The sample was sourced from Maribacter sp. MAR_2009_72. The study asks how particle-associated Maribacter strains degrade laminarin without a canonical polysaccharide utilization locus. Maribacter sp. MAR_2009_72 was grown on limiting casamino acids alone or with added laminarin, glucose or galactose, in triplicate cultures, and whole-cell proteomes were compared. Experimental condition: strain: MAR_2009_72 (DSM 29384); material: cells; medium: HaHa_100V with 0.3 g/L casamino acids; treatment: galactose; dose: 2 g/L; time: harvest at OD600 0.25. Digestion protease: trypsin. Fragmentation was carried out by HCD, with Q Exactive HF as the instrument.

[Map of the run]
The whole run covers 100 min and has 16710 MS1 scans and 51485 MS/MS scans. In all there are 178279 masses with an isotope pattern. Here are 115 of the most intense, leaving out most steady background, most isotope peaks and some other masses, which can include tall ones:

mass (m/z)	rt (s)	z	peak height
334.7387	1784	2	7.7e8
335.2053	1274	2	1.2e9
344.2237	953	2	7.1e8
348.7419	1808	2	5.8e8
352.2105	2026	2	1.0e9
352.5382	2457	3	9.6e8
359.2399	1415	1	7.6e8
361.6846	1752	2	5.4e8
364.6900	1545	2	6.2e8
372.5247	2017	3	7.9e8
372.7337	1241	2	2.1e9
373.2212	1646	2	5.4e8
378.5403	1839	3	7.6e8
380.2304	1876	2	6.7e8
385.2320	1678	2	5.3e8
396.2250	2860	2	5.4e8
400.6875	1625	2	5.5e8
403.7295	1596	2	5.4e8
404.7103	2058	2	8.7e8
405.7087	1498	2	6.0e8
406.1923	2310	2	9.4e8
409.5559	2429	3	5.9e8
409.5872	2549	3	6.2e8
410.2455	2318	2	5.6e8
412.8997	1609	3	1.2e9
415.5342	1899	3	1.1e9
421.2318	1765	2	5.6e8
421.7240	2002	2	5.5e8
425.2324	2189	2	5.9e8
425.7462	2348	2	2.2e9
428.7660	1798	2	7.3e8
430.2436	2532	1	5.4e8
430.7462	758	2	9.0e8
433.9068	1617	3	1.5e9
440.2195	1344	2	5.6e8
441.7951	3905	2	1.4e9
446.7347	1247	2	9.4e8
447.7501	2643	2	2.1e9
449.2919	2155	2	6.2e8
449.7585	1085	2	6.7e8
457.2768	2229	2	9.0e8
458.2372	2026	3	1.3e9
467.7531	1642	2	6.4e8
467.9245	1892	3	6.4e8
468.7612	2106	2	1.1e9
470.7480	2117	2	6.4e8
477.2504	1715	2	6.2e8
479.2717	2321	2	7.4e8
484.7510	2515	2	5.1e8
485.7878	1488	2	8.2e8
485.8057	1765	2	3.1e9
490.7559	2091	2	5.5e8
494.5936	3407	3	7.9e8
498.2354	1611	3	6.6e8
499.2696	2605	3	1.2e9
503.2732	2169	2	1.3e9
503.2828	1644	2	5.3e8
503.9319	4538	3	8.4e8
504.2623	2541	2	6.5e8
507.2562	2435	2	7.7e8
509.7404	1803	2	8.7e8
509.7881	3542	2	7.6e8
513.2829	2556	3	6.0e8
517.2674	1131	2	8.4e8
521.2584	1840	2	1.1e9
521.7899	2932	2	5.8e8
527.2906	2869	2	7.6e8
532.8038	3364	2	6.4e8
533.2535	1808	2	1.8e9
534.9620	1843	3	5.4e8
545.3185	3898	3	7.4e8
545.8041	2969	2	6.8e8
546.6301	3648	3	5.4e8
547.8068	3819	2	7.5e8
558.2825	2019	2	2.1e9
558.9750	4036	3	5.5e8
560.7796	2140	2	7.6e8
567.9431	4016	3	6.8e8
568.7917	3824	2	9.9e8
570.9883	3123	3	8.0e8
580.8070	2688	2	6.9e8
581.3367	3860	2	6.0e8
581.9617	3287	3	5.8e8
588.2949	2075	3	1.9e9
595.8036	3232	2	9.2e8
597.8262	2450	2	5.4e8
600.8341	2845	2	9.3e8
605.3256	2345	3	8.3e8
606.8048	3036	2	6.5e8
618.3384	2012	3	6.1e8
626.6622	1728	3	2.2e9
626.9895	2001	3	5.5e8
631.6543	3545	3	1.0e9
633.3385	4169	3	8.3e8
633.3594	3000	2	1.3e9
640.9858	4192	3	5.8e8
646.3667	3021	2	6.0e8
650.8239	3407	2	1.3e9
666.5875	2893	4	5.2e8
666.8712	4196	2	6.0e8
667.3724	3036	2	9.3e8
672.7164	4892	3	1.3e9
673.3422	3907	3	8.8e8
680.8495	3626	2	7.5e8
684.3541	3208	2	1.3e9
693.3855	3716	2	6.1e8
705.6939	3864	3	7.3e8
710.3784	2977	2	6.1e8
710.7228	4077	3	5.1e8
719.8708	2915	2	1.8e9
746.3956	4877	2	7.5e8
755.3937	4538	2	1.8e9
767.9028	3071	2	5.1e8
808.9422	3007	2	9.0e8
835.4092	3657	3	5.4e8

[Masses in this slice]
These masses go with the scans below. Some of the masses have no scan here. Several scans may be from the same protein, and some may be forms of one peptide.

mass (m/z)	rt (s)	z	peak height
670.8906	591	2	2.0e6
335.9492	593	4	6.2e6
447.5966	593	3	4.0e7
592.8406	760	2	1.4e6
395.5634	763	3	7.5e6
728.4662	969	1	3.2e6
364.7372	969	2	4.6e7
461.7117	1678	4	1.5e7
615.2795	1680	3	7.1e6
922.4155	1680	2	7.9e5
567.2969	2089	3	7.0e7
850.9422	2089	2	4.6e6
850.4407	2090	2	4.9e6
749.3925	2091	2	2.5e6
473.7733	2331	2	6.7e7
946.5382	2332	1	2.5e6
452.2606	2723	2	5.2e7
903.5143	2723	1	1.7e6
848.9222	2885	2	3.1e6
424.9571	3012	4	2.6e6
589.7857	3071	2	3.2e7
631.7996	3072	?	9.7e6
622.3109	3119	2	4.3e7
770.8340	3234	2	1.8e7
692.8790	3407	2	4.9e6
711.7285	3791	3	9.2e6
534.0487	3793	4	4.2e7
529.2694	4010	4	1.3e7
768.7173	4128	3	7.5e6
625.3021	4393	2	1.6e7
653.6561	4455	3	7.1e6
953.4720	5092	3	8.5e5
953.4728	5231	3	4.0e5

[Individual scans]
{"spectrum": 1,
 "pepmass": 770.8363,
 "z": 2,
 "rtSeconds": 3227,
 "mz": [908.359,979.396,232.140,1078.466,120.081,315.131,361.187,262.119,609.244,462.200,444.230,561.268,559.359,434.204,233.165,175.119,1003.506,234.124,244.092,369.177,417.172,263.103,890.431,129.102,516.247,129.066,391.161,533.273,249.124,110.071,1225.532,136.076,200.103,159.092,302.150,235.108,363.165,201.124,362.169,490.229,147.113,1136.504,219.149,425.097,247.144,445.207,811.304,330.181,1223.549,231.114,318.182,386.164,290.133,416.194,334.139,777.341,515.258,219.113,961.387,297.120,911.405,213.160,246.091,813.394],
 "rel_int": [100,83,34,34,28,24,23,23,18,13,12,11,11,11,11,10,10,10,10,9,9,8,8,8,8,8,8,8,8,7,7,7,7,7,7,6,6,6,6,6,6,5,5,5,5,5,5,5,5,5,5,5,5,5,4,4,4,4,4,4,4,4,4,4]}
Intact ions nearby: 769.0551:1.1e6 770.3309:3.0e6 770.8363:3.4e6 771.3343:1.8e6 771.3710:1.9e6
Peaks accounted for:
  908.359 y(8)
  979.396 y(9)
  232.140 y(2)
  1078.466 y(10)
  120.081 F immonium
  315.131 b(4)
  609.244 y(5)
  462.200 b(5)
  561.268 b(6)
  434.204 a(5)
  175.119 y(1)
  244.092 internal-GAD
  263.103 internal-DF
  129.066 b(2)
  391.161 internal-GADF
  533.273 a(6)
  1225.532 y(11)
  200.103 b(3)
  235.108 internal-DF-CO
  362.169 internal-DFV
  219.149 internal-FV-CO
  247.144 internal-FV
  811.304 y(7)
  318.182 internal-FVA
  334.139 internal-ADF
  961.387 y(9)-H2O
  297.120 b(4)-H2O
Peptide: AGADFVAPSDMMDGR at M+1 (almost certain)

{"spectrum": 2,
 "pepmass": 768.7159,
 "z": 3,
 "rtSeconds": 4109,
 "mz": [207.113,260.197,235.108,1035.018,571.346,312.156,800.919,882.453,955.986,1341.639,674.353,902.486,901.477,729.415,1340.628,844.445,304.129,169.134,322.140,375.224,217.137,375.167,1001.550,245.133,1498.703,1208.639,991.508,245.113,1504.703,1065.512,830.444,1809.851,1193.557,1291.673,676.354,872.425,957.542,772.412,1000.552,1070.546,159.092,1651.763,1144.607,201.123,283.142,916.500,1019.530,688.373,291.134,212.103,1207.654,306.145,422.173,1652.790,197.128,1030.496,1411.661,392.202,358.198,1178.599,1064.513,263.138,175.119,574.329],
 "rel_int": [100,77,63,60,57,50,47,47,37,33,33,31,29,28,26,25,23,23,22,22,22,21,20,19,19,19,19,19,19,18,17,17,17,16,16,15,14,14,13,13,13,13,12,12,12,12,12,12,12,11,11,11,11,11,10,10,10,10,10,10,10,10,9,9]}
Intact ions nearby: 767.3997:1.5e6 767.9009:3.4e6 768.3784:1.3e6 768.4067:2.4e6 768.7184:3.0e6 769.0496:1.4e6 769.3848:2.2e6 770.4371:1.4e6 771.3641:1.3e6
Peaks accounted for:
  207.113 a(2)
  260.197 y(2)
  235.108 b(2)
  1035.018 y(19)^2
  571.346 y(5)
  312.156 internal-PVD
  800.919 y(15)^2
  882.453 y(16)^2
  955.986 y(17)^2
  729.415 y(7)
  844.445 y(8)
  304.129 b(3)-H2O
  169.134 internal-PV-CO
  322.140 b(3)
  375.224 y(3)
  375.167 b(4)-H2O
  991.508 y(18)^2
  772.412 y(14)^2
  1070.546 y(20)^2
  306.145 internal-SAF
  197.128 internal-PV
  358.198 y(3)-NH3
Peptide: YASAFYGPFRDALDSAPVDIK at M+1 (almost certain)

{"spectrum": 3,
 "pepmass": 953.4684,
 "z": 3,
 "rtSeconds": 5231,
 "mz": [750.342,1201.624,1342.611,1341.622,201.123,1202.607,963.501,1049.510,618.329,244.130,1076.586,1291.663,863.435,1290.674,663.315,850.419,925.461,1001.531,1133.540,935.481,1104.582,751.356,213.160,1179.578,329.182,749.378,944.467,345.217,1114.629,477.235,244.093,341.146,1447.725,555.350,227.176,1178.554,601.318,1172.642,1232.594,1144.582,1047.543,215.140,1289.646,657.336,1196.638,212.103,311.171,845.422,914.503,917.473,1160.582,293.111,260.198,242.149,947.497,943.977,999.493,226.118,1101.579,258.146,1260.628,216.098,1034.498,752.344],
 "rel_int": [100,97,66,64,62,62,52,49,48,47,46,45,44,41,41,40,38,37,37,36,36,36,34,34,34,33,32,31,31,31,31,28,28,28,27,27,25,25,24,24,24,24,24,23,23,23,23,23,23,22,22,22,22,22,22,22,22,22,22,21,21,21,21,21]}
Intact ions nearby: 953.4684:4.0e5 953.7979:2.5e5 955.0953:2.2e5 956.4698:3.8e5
Peaks accounted for:
  750.342 y(6)
  1341.622 y(10)
  201.123 b(2)
  1049.510 y(8)
  863.435 y(7)
  663.315 y(5)
  329.182 b(3)
  477.235 y(4)
  1178.554 y(9)
  1144.582 b(11)
  311.171 b(3)-H2O
  845.422 y(7)-H2O
  999.493 y(17)^2
  258.146 y(2)-H2O
  1034.498 y(18)-NH3^2
Peptide: SLQSIQDSLTANSAVYEWISWNSEK at M+2 (highly likely)

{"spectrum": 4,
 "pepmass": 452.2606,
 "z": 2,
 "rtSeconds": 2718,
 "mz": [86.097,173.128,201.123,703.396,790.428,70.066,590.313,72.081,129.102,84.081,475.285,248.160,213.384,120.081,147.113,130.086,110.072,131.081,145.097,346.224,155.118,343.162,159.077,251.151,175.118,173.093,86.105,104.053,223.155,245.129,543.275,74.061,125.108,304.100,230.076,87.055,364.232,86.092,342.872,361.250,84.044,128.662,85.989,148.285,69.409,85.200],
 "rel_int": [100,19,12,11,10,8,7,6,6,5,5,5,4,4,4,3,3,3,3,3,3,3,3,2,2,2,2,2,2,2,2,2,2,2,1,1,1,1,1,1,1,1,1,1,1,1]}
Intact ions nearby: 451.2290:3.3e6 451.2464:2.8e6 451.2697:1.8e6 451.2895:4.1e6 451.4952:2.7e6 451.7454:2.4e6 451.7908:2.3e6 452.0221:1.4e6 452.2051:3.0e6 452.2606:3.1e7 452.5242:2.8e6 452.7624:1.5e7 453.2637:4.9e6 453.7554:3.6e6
Peaks accounted for:
  86.097 L/I immonium
  173.128 a(2)
  201.123 b(2)
  703.396 y(6)
  790.428 y(7)
  590.313 y(5)
  129.102 y(1)-H2O
  84.081 K-NH3 immonium
  475.285 y(4)
  248.160 y(2)
  147.113 y(1)
  130.086 y(1)-NH3
  343.162 internal-LDN
  543.275 b(5)
  74.061 T immonium
  230.076 internal-DN
  87.055 N immonium
Peptide: LSLDNLTK (almost certain)

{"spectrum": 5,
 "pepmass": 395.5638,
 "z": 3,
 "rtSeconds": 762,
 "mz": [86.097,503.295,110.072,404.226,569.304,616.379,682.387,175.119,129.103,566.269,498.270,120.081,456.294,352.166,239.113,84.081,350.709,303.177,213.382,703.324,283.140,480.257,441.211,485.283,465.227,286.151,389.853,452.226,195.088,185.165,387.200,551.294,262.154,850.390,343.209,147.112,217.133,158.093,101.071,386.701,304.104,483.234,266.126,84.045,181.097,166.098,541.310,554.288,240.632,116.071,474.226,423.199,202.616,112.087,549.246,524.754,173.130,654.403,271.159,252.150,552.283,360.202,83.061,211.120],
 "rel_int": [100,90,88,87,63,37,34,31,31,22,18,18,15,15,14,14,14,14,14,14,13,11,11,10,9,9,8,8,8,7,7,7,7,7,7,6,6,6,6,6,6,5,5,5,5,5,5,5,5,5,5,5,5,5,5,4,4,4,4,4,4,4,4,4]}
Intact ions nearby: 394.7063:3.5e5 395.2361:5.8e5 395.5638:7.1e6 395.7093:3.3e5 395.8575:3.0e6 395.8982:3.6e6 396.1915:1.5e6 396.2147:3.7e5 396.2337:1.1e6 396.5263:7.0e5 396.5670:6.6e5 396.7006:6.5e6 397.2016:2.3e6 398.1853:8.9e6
Peaks accounted for:
  86.097 L/I immonium
  503.295 y(4)
  404.226 y(3)
  569.304 b(6)
  616.379 y(5)
  682.387 b(7)
  175.119 y(1)
  498.270 b(5)
  84.081 K-NH3 immonium
  303.177 y(2)
  283.140 internal-PGQ
  480.257 b(5)-H2O
  441.211 internal-PGQSA
  485.283 y(4)-H2O
  286.151 y(2)-NH3
  387.200 y(3)-NH3
  551.294 b(6)-H2O
  158.093 y(1)-NH3
  101.071 Q immonium
  84.045 Q-NH3 immonium
  541.310 a(6)
  240.632 b(5)-H2O^2
  202.616 y(3)^2
  112.087 R-NH3 immonium
  252.150 y(4)^2
  552.283 b(6)-NH3
Peptide: KPGQSAIVTQR (almost certain)

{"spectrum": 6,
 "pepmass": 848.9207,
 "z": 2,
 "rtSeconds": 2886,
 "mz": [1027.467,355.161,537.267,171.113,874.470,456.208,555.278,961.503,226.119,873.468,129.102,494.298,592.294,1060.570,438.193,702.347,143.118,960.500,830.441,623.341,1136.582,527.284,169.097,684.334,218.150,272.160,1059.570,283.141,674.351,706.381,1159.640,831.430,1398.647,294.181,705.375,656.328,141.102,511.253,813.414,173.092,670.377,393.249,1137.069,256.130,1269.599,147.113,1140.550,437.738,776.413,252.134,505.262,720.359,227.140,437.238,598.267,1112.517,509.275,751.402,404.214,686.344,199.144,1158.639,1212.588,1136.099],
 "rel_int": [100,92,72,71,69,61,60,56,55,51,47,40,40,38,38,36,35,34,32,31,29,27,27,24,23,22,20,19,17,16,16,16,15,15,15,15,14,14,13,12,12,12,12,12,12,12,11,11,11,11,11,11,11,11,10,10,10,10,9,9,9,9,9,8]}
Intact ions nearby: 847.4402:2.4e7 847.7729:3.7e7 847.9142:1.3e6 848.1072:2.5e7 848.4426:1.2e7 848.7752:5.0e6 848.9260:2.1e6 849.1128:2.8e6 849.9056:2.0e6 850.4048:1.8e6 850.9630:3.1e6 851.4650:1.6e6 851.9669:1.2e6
Peaks accounted for:
  1027.467 y(8)
  171.113 b(2)
  143.118 a(2)
  1398.647 y(11)
  670.377 b(6)
  1269.599 y(10)
  1140.550 y(9)
  598.267 y(4)-NH3
Peptide: GIKEEIPSMPNYYR (highly likely)

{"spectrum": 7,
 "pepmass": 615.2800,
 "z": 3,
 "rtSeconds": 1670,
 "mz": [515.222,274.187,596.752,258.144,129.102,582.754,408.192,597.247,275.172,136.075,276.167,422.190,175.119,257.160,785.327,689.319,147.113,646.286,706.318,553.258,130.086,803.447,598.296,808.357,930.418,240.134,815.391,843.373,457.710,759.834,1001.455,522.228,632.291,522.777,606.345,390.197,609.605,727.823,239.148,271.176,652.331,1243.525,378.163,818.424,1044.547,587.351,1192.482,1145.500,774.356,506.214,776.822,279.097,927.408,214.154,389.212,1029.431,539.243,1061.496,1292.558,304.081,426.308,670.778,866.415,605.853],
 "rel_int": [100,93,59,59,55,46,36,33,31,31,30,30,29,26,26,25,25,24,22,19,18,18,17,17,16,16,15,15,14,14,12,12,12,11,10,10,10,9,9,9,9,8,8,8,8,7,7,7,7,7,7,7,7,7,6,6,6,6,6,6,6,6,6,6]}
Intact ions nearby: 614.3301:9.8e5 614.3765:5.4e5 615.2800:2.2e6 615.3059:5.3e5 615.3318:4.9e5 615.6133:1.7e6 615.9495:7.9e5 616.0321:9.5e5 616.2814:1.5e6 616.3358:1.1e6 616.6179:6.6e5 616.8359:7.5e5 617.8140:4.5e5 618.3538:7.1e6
Peaks accounted for:
  515.222 b(9)^2
  596.752 b(10)^2
  258.144 y(2)-NH3
  129.102 y(1)-H2O
  408.192 y(6)^2
  275.172 y(2)
  136.075 Y immonium
  422.190 b(7)^2
  257.160 y(2)-H2O
  785.327 b(13)^2
  147.113 y(1)
  646.286 b(11)^2
  706.318 b(6)
  553.258 y(4)
  130.086 y(1)-NH3
  930.418 y(7)
  815.391 y(6)
  843.373 b(7)
  457.710 b(8)^2
  1001.455 y(8)
  522.228 b(4)
  390.197 y(3)
  609.605 p-NH3^3
  727.823 b(12)^2
  652.331 y(5)
  378.163 internal-DYV
  1192.482 b(10)
  506.214 b(9)-H2O^2
  776.822 b(13)-NH3^2
  279.097 internal-DY
  1029.431 b(9)
Peptide: DSYRPSHADYVYDQK (almost certain)

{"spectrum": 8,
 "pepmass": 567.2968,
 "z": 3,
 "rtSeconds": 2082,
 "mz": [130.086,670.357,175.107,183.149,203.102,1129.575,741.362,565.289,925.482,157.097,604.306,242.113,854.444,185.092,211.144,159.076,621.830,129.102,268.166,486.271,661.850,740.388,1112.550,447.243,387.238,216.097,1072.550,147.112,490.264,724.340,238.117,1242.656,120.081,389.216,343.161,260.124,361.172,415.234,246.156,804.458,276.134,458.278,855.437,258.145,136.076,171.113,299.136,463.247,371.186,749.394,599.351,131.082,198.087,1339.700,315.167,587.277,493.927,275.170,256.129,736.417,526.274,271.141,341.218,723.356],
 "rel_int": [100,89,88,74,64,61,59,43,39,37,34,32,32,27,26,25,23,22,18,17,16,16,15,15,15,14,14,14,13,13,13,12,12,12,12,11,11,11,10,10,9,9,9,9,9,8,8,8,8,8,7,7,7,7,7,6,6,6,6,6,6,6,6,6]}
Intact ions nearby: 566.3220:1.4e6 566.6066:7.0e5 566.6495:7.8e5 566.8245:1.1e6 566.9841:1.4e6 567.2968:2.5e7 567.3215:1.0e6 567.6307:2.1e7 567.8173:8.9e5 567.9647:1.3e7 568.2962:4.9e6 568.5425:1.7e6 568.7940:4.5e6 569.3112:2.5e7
Peaks accounted for:
  130.086 y(1)-NH3
  670.357 y(12)^2
  175.107 a(2)
  183.149 internal-PI-CO
  203.102 b(2)
  1129.575 y(10)
  741.362 y(6)
  565.289 y(10)^2
  925.482 y(8)
  604.306 y(5)
  242.113 b(3)-H2O
  854.444 y(7)
  185.092 b(2)-H2O
  211.144 internal-PI
  159.076 internal-TG
  621.830 y(11)^2
  129.102 y(1)-H2O
  268.166 internal-PIG
  486.271 internal-PIGFA
  661.850 y(12)-NH3^2
  740.388 y(14)-H2O^2
  1112.550 y(10)-NH3
  216.097 internal-NT
  1072.550 y(9)
  147.112 y(1)
  490.264 y(4)
  724.340 y(6)-NH3
  238.117 internal-GTP-H2O
  1242.656 y(11)
  120.081 F immonium
  389.216 y(3)
  343.161 b(4)-H2O
  260.124 b(3)
  361.172 b(4)
  415.234 internal-PIGF
  276.134 internal-GFA
  258.145 y(2)-NH3
  171.113 internal-IG
  463.247 y(8)^2
  371.186 y(6)^2
  749.394 y(14)^2
  599.351 internal-PIGFAI
  131.082 internal-TG-CO
  198.087 internal-NT-H2O
  1339.700 y(12)
  587.277 y(5)-NH3
  275.170 y(2)
  256.129 internal-GTP
  723.356 y(6)-H2O
Peptide: TTGTPIGFAIHNTNQK (almost certain)

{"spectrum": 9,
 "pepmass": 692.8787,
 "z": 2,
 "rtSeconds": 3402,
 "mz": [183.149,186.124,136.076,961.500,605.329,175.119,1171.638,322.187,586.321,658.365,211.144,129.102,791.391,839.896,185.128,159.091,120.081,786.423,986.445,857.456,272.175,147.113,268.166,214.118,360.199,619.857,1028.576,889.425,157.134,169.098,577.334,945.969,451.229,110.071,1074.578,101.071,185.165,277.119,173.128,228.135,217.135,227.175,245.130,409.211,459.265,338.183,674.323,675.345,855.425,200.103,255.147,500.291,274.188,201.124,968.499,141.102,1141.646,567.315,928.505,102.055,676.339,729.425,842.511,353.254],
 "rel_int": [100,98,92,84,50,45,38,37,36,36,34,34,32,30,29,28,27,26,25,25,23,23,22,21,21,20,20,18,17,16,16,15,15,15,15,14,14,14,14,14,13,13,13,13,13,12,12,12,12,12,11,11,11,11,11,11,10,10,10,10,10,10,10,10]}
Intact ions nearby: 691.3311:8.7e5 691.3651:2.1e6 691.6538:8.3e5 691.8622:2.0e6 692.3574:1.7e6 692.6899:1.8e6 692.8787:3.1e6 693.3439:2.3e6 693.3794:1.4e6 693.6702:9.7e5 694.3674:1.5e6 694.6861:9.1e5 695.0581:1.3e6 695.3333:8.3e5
Peaks accounted for:
  186.124 a(2)
  961.500 y(9)
  605.329 y(5)
  1171.638 y(11)
  586.321 y(11)^2
  129.102 y(1)-H2O
  791.391 y(7)
  120.081 F immonium
  147.113 y(1)
  268.166 internal-PIG
  214.118 b(2)
  577.334 b(6)-NH3
  1074.578 y(10)
  228.135 internal-GLG
  409.211 y(3)
  567.315 internal-PIGLGE
  102.055 E immonium
Peptide: NVPIGLGEPVFDK (almost certain)

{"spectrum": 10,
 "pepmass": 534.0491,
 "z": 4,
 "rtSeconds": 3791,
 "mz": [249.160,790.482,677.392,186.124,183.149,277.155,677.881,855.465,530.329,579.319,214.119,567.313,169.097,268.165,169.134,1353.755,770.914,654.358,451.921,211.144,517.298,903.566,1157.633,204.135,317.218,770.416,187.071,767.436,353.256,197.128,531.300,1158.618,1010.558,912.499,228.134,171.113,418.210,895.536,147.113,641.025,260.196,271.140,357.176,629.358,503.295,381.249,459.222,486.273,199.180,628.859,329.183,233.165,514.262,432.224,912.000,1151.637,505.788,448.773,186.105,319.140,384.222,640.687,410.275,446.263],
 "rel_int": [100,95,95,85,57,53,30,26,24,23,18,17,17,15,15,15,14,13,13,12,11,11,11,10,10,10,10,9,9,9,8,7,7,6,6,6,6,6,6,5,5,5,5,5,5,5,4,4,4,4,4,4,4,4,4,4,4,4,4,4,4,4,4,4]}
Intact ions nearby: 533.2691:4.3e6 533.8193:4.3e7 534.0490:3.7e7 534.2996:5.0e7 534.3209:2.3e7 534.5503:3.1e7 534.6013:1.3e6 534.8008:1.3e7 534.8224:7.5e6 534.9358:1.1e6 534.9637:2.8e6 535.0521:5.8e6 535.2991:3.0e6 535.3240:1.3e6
Relative to scan 9, this peptide measures about 748.42 Da heavier. The peaks in common include that scan's b(2) and y(1). Moved by the same mass: that scan's y(3) to 1157.633 (y(10) here), y(5) to 1353.755 (y(12) here).
Peaks accounted for:
  186.124 a(2)
  855.465 y(16)^2
  579.319 y(10)^2
  214.119 b(2)
  567.313 internal-PIGLGE
  268.165 internal-PIG
  1353.755 y(12)
  770.914 y(14)^2 13C
  654.358 y(6)
  451.921 y(12)^3
  517.298 y(5)
  1157.633 y(10)
  204.135 y(2)
  317.218 y(3)
  770.416 y(14)^2
  767.436 y(7)
  1010.558 y(9)
  912.499 y(17)^2 13C
  228.134 internal-GLG
  895.536 y(8)
  147.113 y(1)
  641.025 y(18)^3 13C
  357.176 internal-GLGE
  629.358 y(11)^2 13C
  381.249 internal-PIGL
  459.222 internal-PVFD
  628.859 y(11)^2
  912.000 y(17)^2
  505.788 y(9)^2
  384.222 y(7)^2
  640.687 y(18)^3
  446.263 y(4)
Peptide: NVPIGLGEPVFDKLHAELGK (almost certain)

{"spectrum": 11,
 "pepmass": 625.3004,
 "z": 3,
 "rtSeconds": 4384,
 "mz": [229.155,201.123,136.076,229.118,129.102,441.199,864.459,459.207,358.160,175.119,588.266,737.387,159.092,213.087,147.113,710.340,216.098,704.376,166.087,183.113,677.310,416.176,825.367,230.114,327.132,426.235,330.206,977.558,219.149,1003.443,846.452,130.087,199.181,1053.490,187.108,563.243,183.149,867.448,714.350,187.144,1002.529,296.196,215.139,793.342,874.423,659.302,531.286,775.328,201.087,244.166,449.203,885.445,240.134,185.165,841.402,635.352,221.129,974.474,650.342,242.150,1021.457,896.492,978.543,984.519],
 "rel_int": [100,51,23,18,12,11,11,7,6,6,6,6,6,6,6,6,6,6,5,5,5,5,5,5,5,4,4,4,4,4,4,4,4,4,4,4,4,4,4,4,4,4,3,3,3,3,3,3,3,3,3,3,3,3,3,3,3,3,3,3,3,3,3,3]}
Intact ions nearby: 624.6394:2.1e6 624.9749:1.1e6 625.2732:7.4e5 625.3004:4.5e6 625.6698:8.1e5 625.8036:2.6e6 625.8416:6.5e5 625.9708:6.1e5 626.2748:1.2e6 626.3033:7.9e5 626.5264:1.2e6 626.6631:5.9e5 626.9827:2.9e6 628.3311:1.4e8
Peaks accounted for:
  136.076 Y immonium
  129.102 y(1)-H2O
  737.387 y(7)
  147.113 y(1)
  130.087 y(1)-NH3
  187.108 y(2)-NH3
  240.134 b(2)-H2O
  650.342 y(6)
Peptide: KEPDEVEFYSGIFEGK (about even)

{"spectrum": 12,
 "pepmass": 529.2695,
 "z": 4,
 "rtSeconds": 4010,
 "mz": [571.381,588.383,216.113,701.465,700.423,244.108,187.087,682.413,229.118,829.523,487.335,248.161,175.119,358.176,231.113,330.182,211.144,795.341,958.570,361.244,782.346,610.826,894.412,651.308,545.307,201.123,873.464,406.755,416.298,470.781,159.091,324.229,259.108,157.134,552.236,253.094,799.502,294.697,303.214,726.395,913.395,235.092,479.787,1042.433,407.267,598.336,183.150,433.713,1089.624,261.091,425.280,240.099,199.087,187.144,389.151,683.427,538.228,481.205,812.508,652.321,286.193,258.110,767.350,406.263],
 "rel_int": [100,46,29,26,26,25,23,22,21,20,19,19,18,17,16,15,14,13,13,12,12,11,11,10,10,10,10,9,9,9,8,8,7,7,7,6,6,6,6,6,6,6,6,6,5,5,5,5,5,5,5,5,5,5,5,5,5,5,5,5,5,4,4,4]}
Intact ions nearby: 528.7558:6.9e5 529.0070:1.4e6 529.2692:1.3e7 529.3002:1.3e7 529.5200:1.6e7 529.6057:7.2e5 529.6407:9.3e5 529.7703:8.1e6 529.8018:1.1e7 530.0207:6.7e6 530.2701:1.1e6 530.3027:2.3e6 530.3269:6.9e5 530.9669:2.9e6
Peaks accounted for:
  588.383 y(5)
  216.113 a(2)
  701.465 y(6)
  244.108 b(2)
  229.118 internal-LD
  829.523 y(7)
  487.335 y(4)
  175.119 y(1)
  795.341 b(7)
  958.570 y(8)
  610.826 y(10)^2
  894.412 b(8)
  545.307 y(9)^2
  201.123 internal-LD-CO
  406.755 y(7)-NH3^2
  416.298 y(3)
  470.781 y(8)-H2O^2
  159.091 W immonium
  253.094 internal-DH
  294.697 y(5)^2
  303.214 y(2)
  479.787 y(8)^2
  261.091 internal-ME
  240.099 internal-EQ-H2O
  389.151 internal-MEQ
  481.205 internal-LDHD
  812.508 y(7)-NH3
  258.110 internal-EQ
  767.350 a(7)
  406.263 y(7)-H2O^2
Peptide: GWLDHDAVMMEQLTAIKR (almost certain)

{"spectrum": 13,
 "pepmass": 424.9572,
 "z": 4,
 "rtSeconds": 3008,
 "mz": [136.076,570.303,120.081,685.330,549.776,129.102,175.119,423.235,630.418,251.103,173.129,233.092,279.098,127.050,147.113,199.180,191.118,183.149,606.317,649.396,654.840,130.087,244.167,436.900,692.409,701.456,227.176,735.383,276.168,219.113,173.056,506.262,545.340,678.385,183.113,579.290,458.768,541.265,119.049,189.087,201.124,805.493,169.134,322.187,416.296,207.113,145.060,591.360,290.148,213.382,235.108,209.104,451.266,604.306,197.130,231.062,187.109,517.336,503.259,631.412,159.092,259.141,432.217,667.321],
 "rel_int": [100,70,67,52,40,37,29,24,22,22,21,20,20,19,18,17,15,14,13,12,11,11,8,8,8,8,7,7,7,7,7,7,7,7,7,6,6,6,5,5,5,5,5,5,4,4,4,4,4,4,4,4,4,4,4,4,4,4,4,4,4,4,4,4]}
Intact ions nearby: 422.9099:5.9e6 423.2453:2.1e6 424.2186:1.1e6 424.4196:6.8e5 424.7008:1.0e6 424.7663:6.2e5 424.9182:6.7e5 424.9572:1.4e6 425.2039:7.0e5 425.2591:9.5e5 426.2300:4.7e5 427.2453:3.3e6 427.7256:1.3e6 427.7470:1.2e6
Peaks accounted for:
  549.776 y(8)^2
  175.119 y(1)
  606.317 y(9)^2
  654.840 y(10)^2
  436.900 y(10)^3
  173.056 b(2)
  506.262 y(7)^2
  541.265 y(8)-NH3^2
  145.060 a(2)
  290.148 y(2)
  159.092 W immonium
Peptide: GDDTPISWLHREDR (almost certain)

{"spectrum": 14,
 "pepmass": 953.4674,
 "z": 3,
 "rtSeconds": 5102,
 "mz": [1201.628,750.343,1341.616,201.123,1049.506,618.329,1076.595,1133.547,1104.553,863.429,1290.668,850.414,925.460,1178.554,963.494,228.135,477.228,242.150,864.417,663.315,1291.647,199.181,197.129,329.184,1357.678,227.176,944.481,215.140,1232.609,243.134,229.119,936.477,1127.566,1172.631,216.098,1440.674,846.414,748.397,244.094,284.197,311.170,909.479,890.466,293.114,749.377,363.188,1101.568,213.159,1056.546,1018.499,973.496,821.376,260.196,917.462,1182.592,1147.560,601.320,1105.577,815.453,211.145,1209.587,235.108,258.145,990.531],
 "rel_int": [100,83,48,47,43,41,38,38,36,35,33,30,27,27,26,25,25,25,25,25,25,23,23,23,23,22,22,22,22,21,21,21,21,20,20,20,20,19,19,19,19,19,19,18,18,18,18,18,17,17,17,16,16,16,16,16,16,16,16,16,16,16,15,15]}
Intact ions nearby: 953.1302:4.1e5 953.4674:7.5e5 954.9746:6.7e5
Peaks accounted for:
  750.343 y(6)
  1341.616 y(10)
  201.123 b(2)
  1049.506 y(8)
  863.429 y(7)
  1178.554 y(9)
  477.228 y(4)
  663.315 y(5)
  329.184 b(3)
  1127.566 b(11)-NH3
  1440.674 y(11)
  846.414 y(7)-NH3
  311.170 b(3)-H2O
  363.188 y(3)
  258.145 y(2)-H2O
Peptide: SLQSIQDSLTANSAVYEWISWNSEK at M+2 (more likely than not); or SLQSIQ[+0.9840]DSLTANSAVYEWISWNSEK at M+1 (less likely)

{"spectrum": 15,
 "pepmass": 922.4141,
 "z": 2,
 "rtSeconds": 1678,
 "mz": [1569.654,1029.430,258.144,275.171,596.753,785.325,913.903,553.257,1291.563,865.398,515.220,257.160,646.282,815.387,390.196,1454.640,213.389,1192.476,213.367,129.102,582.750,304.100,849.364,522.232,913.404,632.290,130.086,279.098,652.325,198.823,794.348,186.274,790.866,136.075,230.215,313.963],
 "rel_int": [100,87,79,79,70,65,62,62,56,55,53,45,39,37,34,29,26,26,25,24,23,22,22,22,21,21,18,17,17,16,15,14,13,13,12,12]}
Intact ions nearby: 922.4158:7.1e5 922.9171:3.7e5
The same neutral mass as scan 7, at another charge and at about the same time. Recurring here: that scan's b(10)^2, b(11)^2, b(13)^2, y(2), y(3), y(4), y(5) and y(6).
Peaks accounted for:
  1569.654 b(13)
  1029.430 b(9)
  258.144 y(2)-NH3
  275.171 y(2)
  596.753 b(10)^2
  785.325 b(13)^2
  913.903 p-NH3^2
  553.257 y(4)
  1291.563 b(11)
  515.220 b(9)^2
  257.160 y(2)-H2O
  646.282 b(11)^2
  815.387 y(6)
  390.196 y(3)
  1454.640 b(12)
  1192.476 b(10)
  129.102 y(1)-H2O
  849.364 b(14)^2
  522.232 b(4)
  913.404 p-H2O^2
  130.086 y(1)-NH3
  279.098 internal-DY
  652.325 y(5)
  136.075 Y immonium
Peptide: DSYRPSHADYVYDQK (almost certain)

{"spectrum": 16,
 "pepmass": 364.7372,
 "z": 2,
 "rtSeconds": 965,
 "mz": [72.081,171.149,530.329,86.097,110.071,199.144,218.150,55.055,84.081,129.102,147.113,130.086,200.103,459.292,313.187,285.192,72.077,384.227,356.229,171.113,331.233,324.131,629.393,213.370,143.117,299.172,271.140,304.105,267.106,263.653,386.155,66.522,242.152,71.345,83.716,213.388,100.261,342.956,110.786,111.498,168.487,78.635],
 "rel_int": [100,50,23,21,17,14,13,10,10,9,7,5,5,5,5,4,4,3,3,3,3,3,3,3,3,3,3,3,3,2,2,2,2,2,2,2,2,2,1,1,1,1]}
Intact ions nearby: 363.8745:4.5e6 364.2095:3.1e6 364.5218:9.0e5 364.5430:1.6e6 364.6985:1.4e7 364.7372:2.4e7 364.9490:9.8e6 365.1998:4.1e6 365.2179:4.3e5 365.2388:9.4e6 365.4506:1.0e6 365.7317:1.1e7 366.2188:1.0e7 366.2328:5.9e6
Peaks accounted for:
  72.081 V immonium
  171.149 a(2)
  530.329 y(6)
  86.097 L/I immonium
  199.144 b(2)
  218.150 y(2)
  84.081 K-NH3 immonium
  129.102 y(1)-H2O
  147.113 y(1)
  130.086 y(1)-NH3
  200.103 internal-AGA
  459.292 y(5)
  313.187 internal-AGAI
  171.113 internal-VA
  331.233 y(3)
  629.393 y(7)
  143.117 internal-VA-CO
  299.172 internal-VAGA
  242.152 internal-GAI
Peptide: VVAGAIAK (almost certain)

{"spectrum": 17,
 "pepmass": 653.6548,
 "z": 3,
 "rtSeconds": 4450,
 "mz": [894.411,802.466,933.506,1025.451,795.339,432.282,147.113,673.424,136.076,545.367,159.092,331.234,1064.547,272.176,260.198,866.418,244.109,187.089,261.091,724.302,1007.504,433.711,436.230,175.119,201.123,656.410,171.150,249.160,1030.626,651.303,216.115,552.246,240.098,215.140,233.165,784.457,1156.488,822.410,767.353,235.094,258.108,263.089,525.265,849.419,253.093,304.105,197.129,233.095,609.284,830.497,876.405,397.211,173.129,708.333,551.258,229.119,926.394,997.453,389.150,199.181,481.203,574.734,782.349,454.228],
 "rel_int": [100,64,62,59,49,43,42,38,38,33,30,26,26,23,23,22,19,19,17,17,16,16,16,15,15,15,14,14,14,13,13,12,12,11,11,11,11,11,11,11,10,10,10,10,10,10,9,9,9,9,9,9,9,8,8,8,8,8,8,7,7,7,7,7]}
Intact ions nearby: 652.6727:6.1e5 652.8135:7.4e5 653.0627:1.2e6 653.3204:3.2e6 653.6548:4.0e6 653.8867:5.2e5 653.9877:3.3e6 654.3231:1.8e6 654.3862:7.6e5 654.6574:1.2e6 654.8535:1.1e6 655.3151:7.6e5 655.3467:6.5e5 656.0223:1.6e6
Peaks accounted for:
  894.411 b(8)
  802.466 y(7)
  933.506 y(8)
  1025.451 b(9)
  795.339 b(7)
  432.282 y(4)
  147.113 y(1)
  673.424 y(6)
  545.367 y(5)
  159.092 W immonium
  331.234 y(3)
  1064.547 y(9)
  260.198 y(2)
  866.418 a(8)
  244.109 b(2)
  261.091 internal-ME
  724.302 b(6)
  201.123 internal-LD-CO
  216.115 a(2)
  240.098 internal-EQ-H2O
  215.140 internal-LT
  784.457 y(7)-H2O
  1156.488 b(10)
  767.353 a(7)
  235.094 internal-MM-CO
  258.108 internal-EQ
  263.089 internal-MM
  849.419 y(15)-NH3^2
  253.093 internal-DH
  197.129 internal-LT-H2O
  233.095 internal-ME-CO
  609.284 b(5)
  876.405 b(8)-H2O
  229.119 internal-LD
  997.453 a(9)
  389.150 internal-MEQ
  481.203 internal-LDHD
Peptide: GWLDHDAVMMEQLTAIK at M+1 (almost certain)

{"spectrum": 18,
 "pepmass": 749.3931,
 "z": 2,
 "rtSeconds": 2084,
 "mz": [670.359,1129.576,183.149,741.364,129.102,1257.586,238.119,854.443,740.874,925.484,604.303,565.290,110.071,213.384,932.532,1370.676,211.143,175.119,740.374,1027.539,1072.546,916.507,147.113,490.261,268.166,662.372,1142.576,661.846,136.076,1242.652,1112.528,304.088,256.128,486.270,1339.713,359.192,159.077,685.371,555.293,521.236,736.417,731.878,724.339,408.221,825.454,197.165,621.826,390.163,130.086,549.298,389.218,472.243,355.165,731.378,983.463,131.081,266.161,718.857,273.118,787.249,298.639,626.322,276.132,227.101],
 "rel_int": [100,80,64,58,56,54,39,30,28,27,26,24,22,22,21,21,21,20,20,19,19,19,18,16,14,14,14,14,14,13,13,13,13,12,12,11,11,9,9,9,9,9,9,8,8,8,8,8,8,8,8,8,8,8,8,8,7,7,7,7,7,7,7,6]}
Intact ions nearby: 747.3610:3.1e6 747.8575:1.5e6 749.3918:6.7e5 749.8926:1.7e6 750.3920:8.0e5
Compared with scan 8, this peptide measures about 202.10 Da lighter. The peaks in common include scan 8's y(8), y(9), y(10), y(10)^2, y(11), y(11)^2, y(12) and y(12)^2. Shifted by that mass: scan 8's b(4) to 159.077 (b(2) here).
Peaks accounted for:
  670.359 y(12)^2
  1129.576 y(10)
  183.149 internal-PI-CO
  741.364 y(6)
  129.102 y(1)-H2O
  238.119 b(3)-H2O
  854.443 y(7)
  740.874 p-NH3^2
  925.484 y(8)
  604.303 y(5)
  565.290 y(10)^2
  110.071 H immonium
  211.143 internal-PI
  1072.546 y(9)
  147.113 y(1)
  490.261 y(4)
  268.166 internal-PIG
  661.846 y(12)-NH3^2
  1242.652 y(11)
  1112.528 y(10)-NH3
  256.128 b(3)
  486.270 internal-PIGFA
  1339.713 y(12)
  159.077 b(2)
  555.293 b(11)^2
  724.339 y(6)-NH3
  408.221 b(5)-H2O
  621.826 y(11)^2
  130.086 y(1)-NH3
  389.218 y(3)
  472.243 y(4)-H2O
  131.081 a(2)
  626.322 b(7)-H2O
  276.132 internal-GFA
Peptide: GTPIGFAIHNTNQK (almost certain)

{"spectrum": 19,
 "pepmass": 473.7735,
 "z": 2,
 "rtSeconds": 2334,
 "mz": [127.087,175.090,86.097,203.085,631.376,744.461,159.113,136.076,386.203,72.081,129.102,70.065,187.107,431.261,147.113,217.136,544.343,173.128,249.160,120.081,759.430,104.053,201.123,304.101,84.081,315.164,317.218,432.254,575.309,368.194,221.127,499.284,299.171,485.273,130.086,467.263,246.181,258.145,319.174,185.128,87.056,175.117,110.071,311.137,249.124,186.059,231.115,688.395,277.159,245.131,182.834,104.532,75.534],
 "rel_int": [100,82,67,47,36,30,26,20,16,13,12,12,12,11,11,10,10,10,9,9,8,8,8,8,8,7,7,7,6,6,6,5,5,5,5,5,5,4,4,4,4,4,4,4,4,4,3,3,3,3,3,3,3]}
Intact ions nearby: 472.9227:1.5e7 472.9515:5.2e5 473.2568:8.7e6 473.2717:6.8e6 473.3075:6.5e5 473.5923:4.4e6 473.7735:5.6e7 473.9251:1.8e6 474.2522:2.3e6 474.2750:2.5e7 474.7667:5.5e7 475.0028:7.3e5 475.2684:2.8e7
Peaks accounted for:
  175.090 a(2)
  86.097 L/I immonium
  203.085 b(2)
  631.376 y(6)
  744.461 y(7)
  386.203 internal-SINA
  72.081 V immonium
  129.102 y(1)-H2O
  431.261 y(4)
  147.113 y(1)
  217.136 internal-ML-CO
  544.343 y(5)
  173.128 internal-LS-CO
  104.053 M immonium
  201.123 internal-LS
  84.081 K-NH3 immonium
  315.164 internal-SIN
  317.218 y(3)
  299.171 internal-INA
  130.086 y(1)-NH3
  246.181 y(2)
  87.056 N immonium
  245.131 internal-ML
Peptide: AMLSINAVK (almost certain)

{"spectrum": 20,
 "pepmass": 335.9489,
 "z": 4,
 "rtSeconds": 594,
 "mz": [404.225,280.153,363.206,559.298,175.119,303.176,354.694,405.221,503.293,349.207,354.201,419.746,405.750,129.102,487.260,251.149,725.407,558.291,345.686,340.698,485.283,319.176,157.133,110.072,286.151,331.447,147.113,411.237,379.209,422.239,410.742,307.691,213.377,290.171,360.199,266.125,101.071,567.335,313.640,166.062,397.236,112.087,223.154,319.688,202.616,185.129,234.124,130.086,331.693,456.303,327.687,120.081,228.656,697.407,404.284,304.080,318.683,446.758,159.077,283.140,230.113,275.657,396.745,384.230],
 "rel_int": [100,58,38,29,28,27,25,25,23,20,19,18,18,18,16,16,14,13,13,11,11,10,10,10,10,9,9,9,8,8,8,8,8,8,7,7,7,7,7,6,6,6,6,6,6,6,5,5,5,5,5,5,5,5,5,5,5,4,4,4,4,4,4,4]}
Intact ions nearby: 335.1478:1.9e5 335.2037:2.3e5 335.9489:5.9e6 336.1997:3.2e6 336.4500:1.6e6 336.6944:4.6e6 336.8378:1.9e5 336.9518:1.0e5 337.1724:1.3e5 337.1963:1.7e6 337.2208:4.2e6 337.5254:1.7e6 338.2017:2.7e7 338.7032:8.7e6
Relative to scan 5, the neutral mass is about 156.10 Da heavier. Recurring here: that scan's y(1), y(2), y(3), y(3)^2 and y(4). Moved by the same mass: scan 5's b(6) to 725.407 (b(7) here).
Peaks accounted for:
  404.225 y(3)
  363.206 b(7)^2
  175.119 y(1)
  303.176 y(2)
  354.694 b(7)-NH3^2
  503.293 y(4)
  354.201 b(7)-H2O^2
  419.746 b(8)^2
  725.407 b(7)
  485.283 y(4)-H2O
  319.176 b(6)-NH3^2
  157.133 internal-AI-CO
  286.151 y(2)-NH3
  331.447 p-H2O^4
  411.237 b(8)-NH3^2
  379.209 y(7)-NH3^2
  410.742 b(8)-H2O^2
  101.071 Q immonium
  567.335 b(5)
  112.087 R-NH3 immonium
  202.616 y(3)^2
  185.129 internal-AI
  331.693 p-NH3^4
  327.687 b(6)^2
  697.407 a(7)
  318.683 b(6)-H2O^2
  159.077 internal-SA
  283.140 internal-PGQ
  230.113 internal-TQ
  275.657 b(5)-NH3^2
Peptide: RKPGQSAIVTQR (almost certain)

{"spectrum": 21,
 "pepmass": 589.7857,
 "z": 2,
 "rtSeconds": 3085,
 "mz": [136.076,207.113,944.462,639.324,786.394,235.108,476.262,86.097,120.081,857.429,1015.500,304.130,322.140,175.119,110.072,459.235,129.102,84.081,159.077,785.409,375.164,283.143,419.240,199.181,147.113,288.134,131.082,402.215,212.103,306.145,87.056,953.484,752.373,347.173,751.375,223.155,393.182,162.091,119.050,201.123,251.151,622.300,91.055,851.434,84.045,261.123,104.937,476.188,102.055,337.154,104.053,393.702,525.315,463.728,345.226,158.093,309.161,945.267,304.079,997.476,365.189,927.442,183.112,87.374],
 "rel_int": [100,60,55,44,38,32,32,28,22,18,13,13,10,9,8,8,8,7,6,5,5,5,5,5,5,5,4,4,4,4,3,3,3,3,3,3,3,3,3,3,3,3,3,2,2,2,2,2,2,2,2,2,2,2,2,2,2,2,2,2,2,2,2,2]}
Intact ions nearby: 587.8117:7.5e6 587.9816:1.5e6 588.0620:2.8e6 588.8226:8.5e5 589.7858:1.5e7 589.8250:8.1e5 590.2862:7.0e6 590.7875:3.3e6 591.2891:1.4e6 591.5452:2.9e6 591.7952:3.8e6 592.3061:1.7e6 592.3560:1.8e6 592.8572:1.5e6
Peaks accounted for:
  136.076 Y immonium
  207.113 a(2)
  944.462 y(8)
  639.324 y(5)
  786.394 y(6)
  235.108 b(2)
  476.262 y(4)
  120.081 F immonium
  857.429 y(7)
  1015.500 y(9)
  304.130 b(3)-H2O
  322.140 b(3)
  175.119 y(1)
  459.235 y(4)-NH3
  159.077 internal-AS
  375.164 b(4)-H2O
  419.240 y(3)
  288.134 internal-SAF-H2O
  131.082 internal-AS-CO
  402.215 y(3)-NH3
  306.145 internal-SAF
  393.182 b(4)
  622.300 y(5)-NH3
  393.702 y(6)^2
  463.728 y(8)-H2O^2
  158.093 y(1)-NH3
  927.442 y(8)-NH3
Peptide: YASAFYGPFR (almost certain)

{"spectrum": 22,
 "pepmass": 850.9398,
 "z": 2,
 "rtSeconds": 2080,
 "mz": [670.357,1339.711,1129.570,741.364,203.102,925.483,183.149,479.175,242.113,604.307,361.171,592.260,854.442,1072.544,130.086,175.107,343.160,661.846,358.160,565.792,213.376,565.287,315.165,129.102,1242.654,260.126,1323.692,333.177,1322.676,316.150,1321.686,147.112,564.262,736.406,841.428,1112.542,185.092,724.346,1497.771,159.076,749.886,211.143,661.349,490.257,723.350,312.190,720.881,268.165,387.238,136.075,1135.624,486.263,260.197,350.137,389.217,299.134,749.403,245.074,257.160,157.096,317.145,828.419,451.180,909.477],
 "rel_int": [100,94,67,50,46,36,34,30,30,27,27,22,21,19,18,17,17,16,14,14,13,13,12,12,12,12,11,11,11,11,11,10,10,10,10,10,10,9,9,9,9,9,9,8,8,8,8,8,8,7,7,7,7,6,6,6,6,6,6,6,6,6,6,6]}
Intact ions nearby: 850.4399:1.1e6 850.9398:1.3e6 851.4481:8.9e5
Peaks accounted for:
  670.357 y(12)^2
  1339.711 y(12)
  1129.570 y(10)
  741.364 y(6)
  203.102 b(2)
  925.483 y(8)
  183.149 internal-PI-CO
  242.113 b(3)-H2O
  604.307 y(5)
  361.171 b(4)
  854.442 y(7)
  1072.544 y(9)
  130.086 y(1)-NH3
  175.107 a(2)
  343.160 b(4)-H2O
  661.846 y(12)-NH3^2
  565.792 y(10)^2 13C
  565.287 y(10)^2
  129.102 y(1)-H2O
  1242.654 y(11)
  260.126 b(3)
  333.177 a(4)
  1322.676 y(12)-NH3
  1321.686 y(12)-H2O
  147.112 y(1)
  841.428 p-H2O^2
  1112.542 y(10)-NH3
  185.092 b(2)-H2O
  724.346 y(6)-NH3
  1497.771 y(14)
  159.076 internal-TG
  211.143 internal-PI
  661.349 y(12)-H2O^2
  490.257 y(4)
  723.350 y(6)-H2O
  312.190 internal-TPI
  720.881 y(13)^2
  268.165 internal-PIG
  389.217 y(3)
  749.403 y(14)^2
  257.160 y(2)-H2O
  828.419 b(9)-H2O
Peptide: TTGTPIGFAIHNTNQK at M+1 (almost certain)

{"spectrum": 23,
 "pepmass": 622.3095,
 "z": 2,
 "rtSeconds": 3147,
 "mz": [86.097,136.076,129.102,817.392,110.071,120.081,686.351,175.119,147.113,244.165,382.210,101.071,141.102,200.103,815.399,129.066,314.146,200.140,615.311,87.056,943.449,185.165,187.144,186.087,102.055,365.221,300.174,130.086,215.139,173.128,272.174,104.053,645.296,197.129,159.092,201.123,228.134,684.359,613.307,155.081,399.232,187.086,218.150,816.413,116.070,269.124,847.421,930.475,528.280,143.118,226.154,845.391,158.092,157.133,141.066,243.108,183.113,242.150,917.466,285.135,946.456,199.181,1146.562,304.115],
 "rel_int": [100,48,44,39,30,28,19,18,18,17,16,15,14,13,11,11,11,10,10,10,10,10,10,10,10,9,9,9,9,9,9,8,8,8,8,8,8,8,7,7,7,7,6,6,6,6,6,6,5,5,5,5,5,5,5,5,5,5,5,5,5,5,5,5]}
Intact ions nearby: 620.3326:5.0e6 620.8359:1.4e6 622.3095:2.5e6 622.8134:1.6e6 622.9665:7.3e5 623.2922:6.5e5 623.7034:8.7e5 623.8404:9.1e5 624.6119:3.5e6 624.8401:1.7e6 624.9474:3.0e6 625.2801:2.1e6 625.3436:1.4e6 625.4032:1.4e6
Peaks accounted for:
  86.097 L/I immonium
  136.076 Y immonium
  129.102 y(1)-H2O
  120.081 F immonium
  686.351 y(6)
  147.113 y(1)
  101.071 a(2)
  200.103 b(3)
  129.066 b(2)
  314.146 b(4)
  200.140 y(2)-H2O
  615.311 y(5)
  87.056 N immonium
  186.087 internal-AN
  365.221 y(3)
  130.086 y(1)-NH3
  104.053 M immonium
  201.123 y(2)-NH3
  613.307 p-H2O^2
  218.150 y(2)
  930.475 y(8)
  528.280 y(4)
  158.092 internal-AN-CO
  243.108 internal-GAN
Peptide: AGANMIASYFAK (highly likely)

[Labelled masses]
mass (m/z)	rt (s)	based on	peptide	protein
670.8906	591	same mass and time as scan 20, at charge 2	RKPGQSAIVTQR	aroC
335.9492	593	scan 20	RKPGQSAIVTQR	aroC
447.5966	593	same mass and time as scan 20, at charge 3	RKPGQSAIVTQR	aroC
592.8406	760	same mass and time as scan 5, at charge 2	KPGQSAIVTQR	aroC
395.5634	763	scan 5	KPGQSAIVTQR	aroC
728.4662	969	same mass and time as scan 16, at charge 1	VVAGAIAK	aroC
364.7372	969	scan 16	VVAGAIAK	aroC
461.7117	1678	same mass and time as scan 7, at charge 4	DSYRPSHADYVYDQK	aroC
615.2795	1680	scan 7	DSYRPSHADYVYDQK	aroC
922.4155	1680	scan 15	DSYRPSHADYVYDQK	aroC
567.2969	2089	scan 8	TTGTPIGFAIHNTNQK	aroC
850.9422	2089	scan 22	TTGTPIGFAIHNTNQK at M+1	aroC
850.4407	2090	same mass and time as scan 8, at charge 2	TTGTPIGFAIHNTNQK	aroC
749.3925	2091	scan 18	GTPIGFAIHNTNQK	aroC
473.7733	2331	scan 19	AMLSINAVK	aroC
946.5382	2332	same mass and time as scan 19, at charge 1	AMLSINAVK	aroC
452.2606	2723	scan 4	LSLDNLTK	Delta-aminolevulinic acid dehydratase (A0ABY0UWB6)
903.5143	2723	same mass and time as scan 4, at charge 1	LSLDNLTK	Delta-aminolevulinic acid dehydratase (A0ABY0UWB6)
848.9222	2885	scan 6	GIKEEIPSMPNYYR	Delta-aminolevulinic acid dehydratase (A0ABY0UWB6)
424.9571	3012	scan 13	GDDTPISWLHREDR	-
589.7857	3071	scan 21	YASAFYGPFR	Delta-aminolevulinic acid dehydratase (A0ABY0UWB6)
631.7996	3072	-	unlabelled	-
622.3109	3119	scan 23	AGANMIASYFAK	a variant or close relative of Delta-aminolevulinic acid dehydratase (A0ABY0UWB6)
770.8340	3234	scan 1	AGADFVAPSDMMDGR at M+1	Delta-aminolevulinic acid dehydratase (A0ABY0UWB6)
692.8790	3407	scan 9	NVPIGLGEPVFDK	aroC
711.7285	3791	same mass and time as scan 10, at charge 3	NVPIGLGEPVFDKLHAELGK	aroC
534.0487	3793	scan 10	NVPIGLGEPVFDKLHAELGK	aroC
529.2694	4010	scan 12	GWLDHDAVMMEQLTAIKR	Delta-aminolevulinic acid dehydratase (A0ABY0UWB6)
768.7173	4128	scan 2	YASAFYGPFRDALDSAPVDIK at M+1	Delta-aminolevulinic acid dehydratase (A0ABY0UWB6)
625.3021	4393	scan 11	KEPDEVEFYSGIFEGK (uncertain)	aroC, if the peptide is right
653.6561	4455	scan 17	GWLDHDAVMMEQLTAIK at M+1	Delta-aminolevulinic acid dehydratase (A0ABY0UWB6)
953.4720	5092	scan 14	SLQSIQDSLTANSAVYEWISWNSEK at M+2 (uncertain)	-
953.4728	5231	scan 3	SLQSIQDSLTANSAVYEWISWNSEK at M+2	-

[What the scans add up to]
- Scans 1, 2, 4, 6, 12, 17, 21 and 23: 8 peptides of Delta-aminolevulinic acid dehydratase (SAMN05192545_3257, A0ABY0UWB6, Maribacter dokdonensis) or of its close relatives.
- Scans 5, 7, 8, 9, 10, 15, 16, 18, 19, 20 and 22: 9 peptides of Chorismate synthase (aroC, A0ABY0UBJ2, Maribacter dokdonensis). These scans cover residues 48-59, 76-91, 100-114, 135-142 and 214-242 of its 354 residues. Scan 11 may belong here too.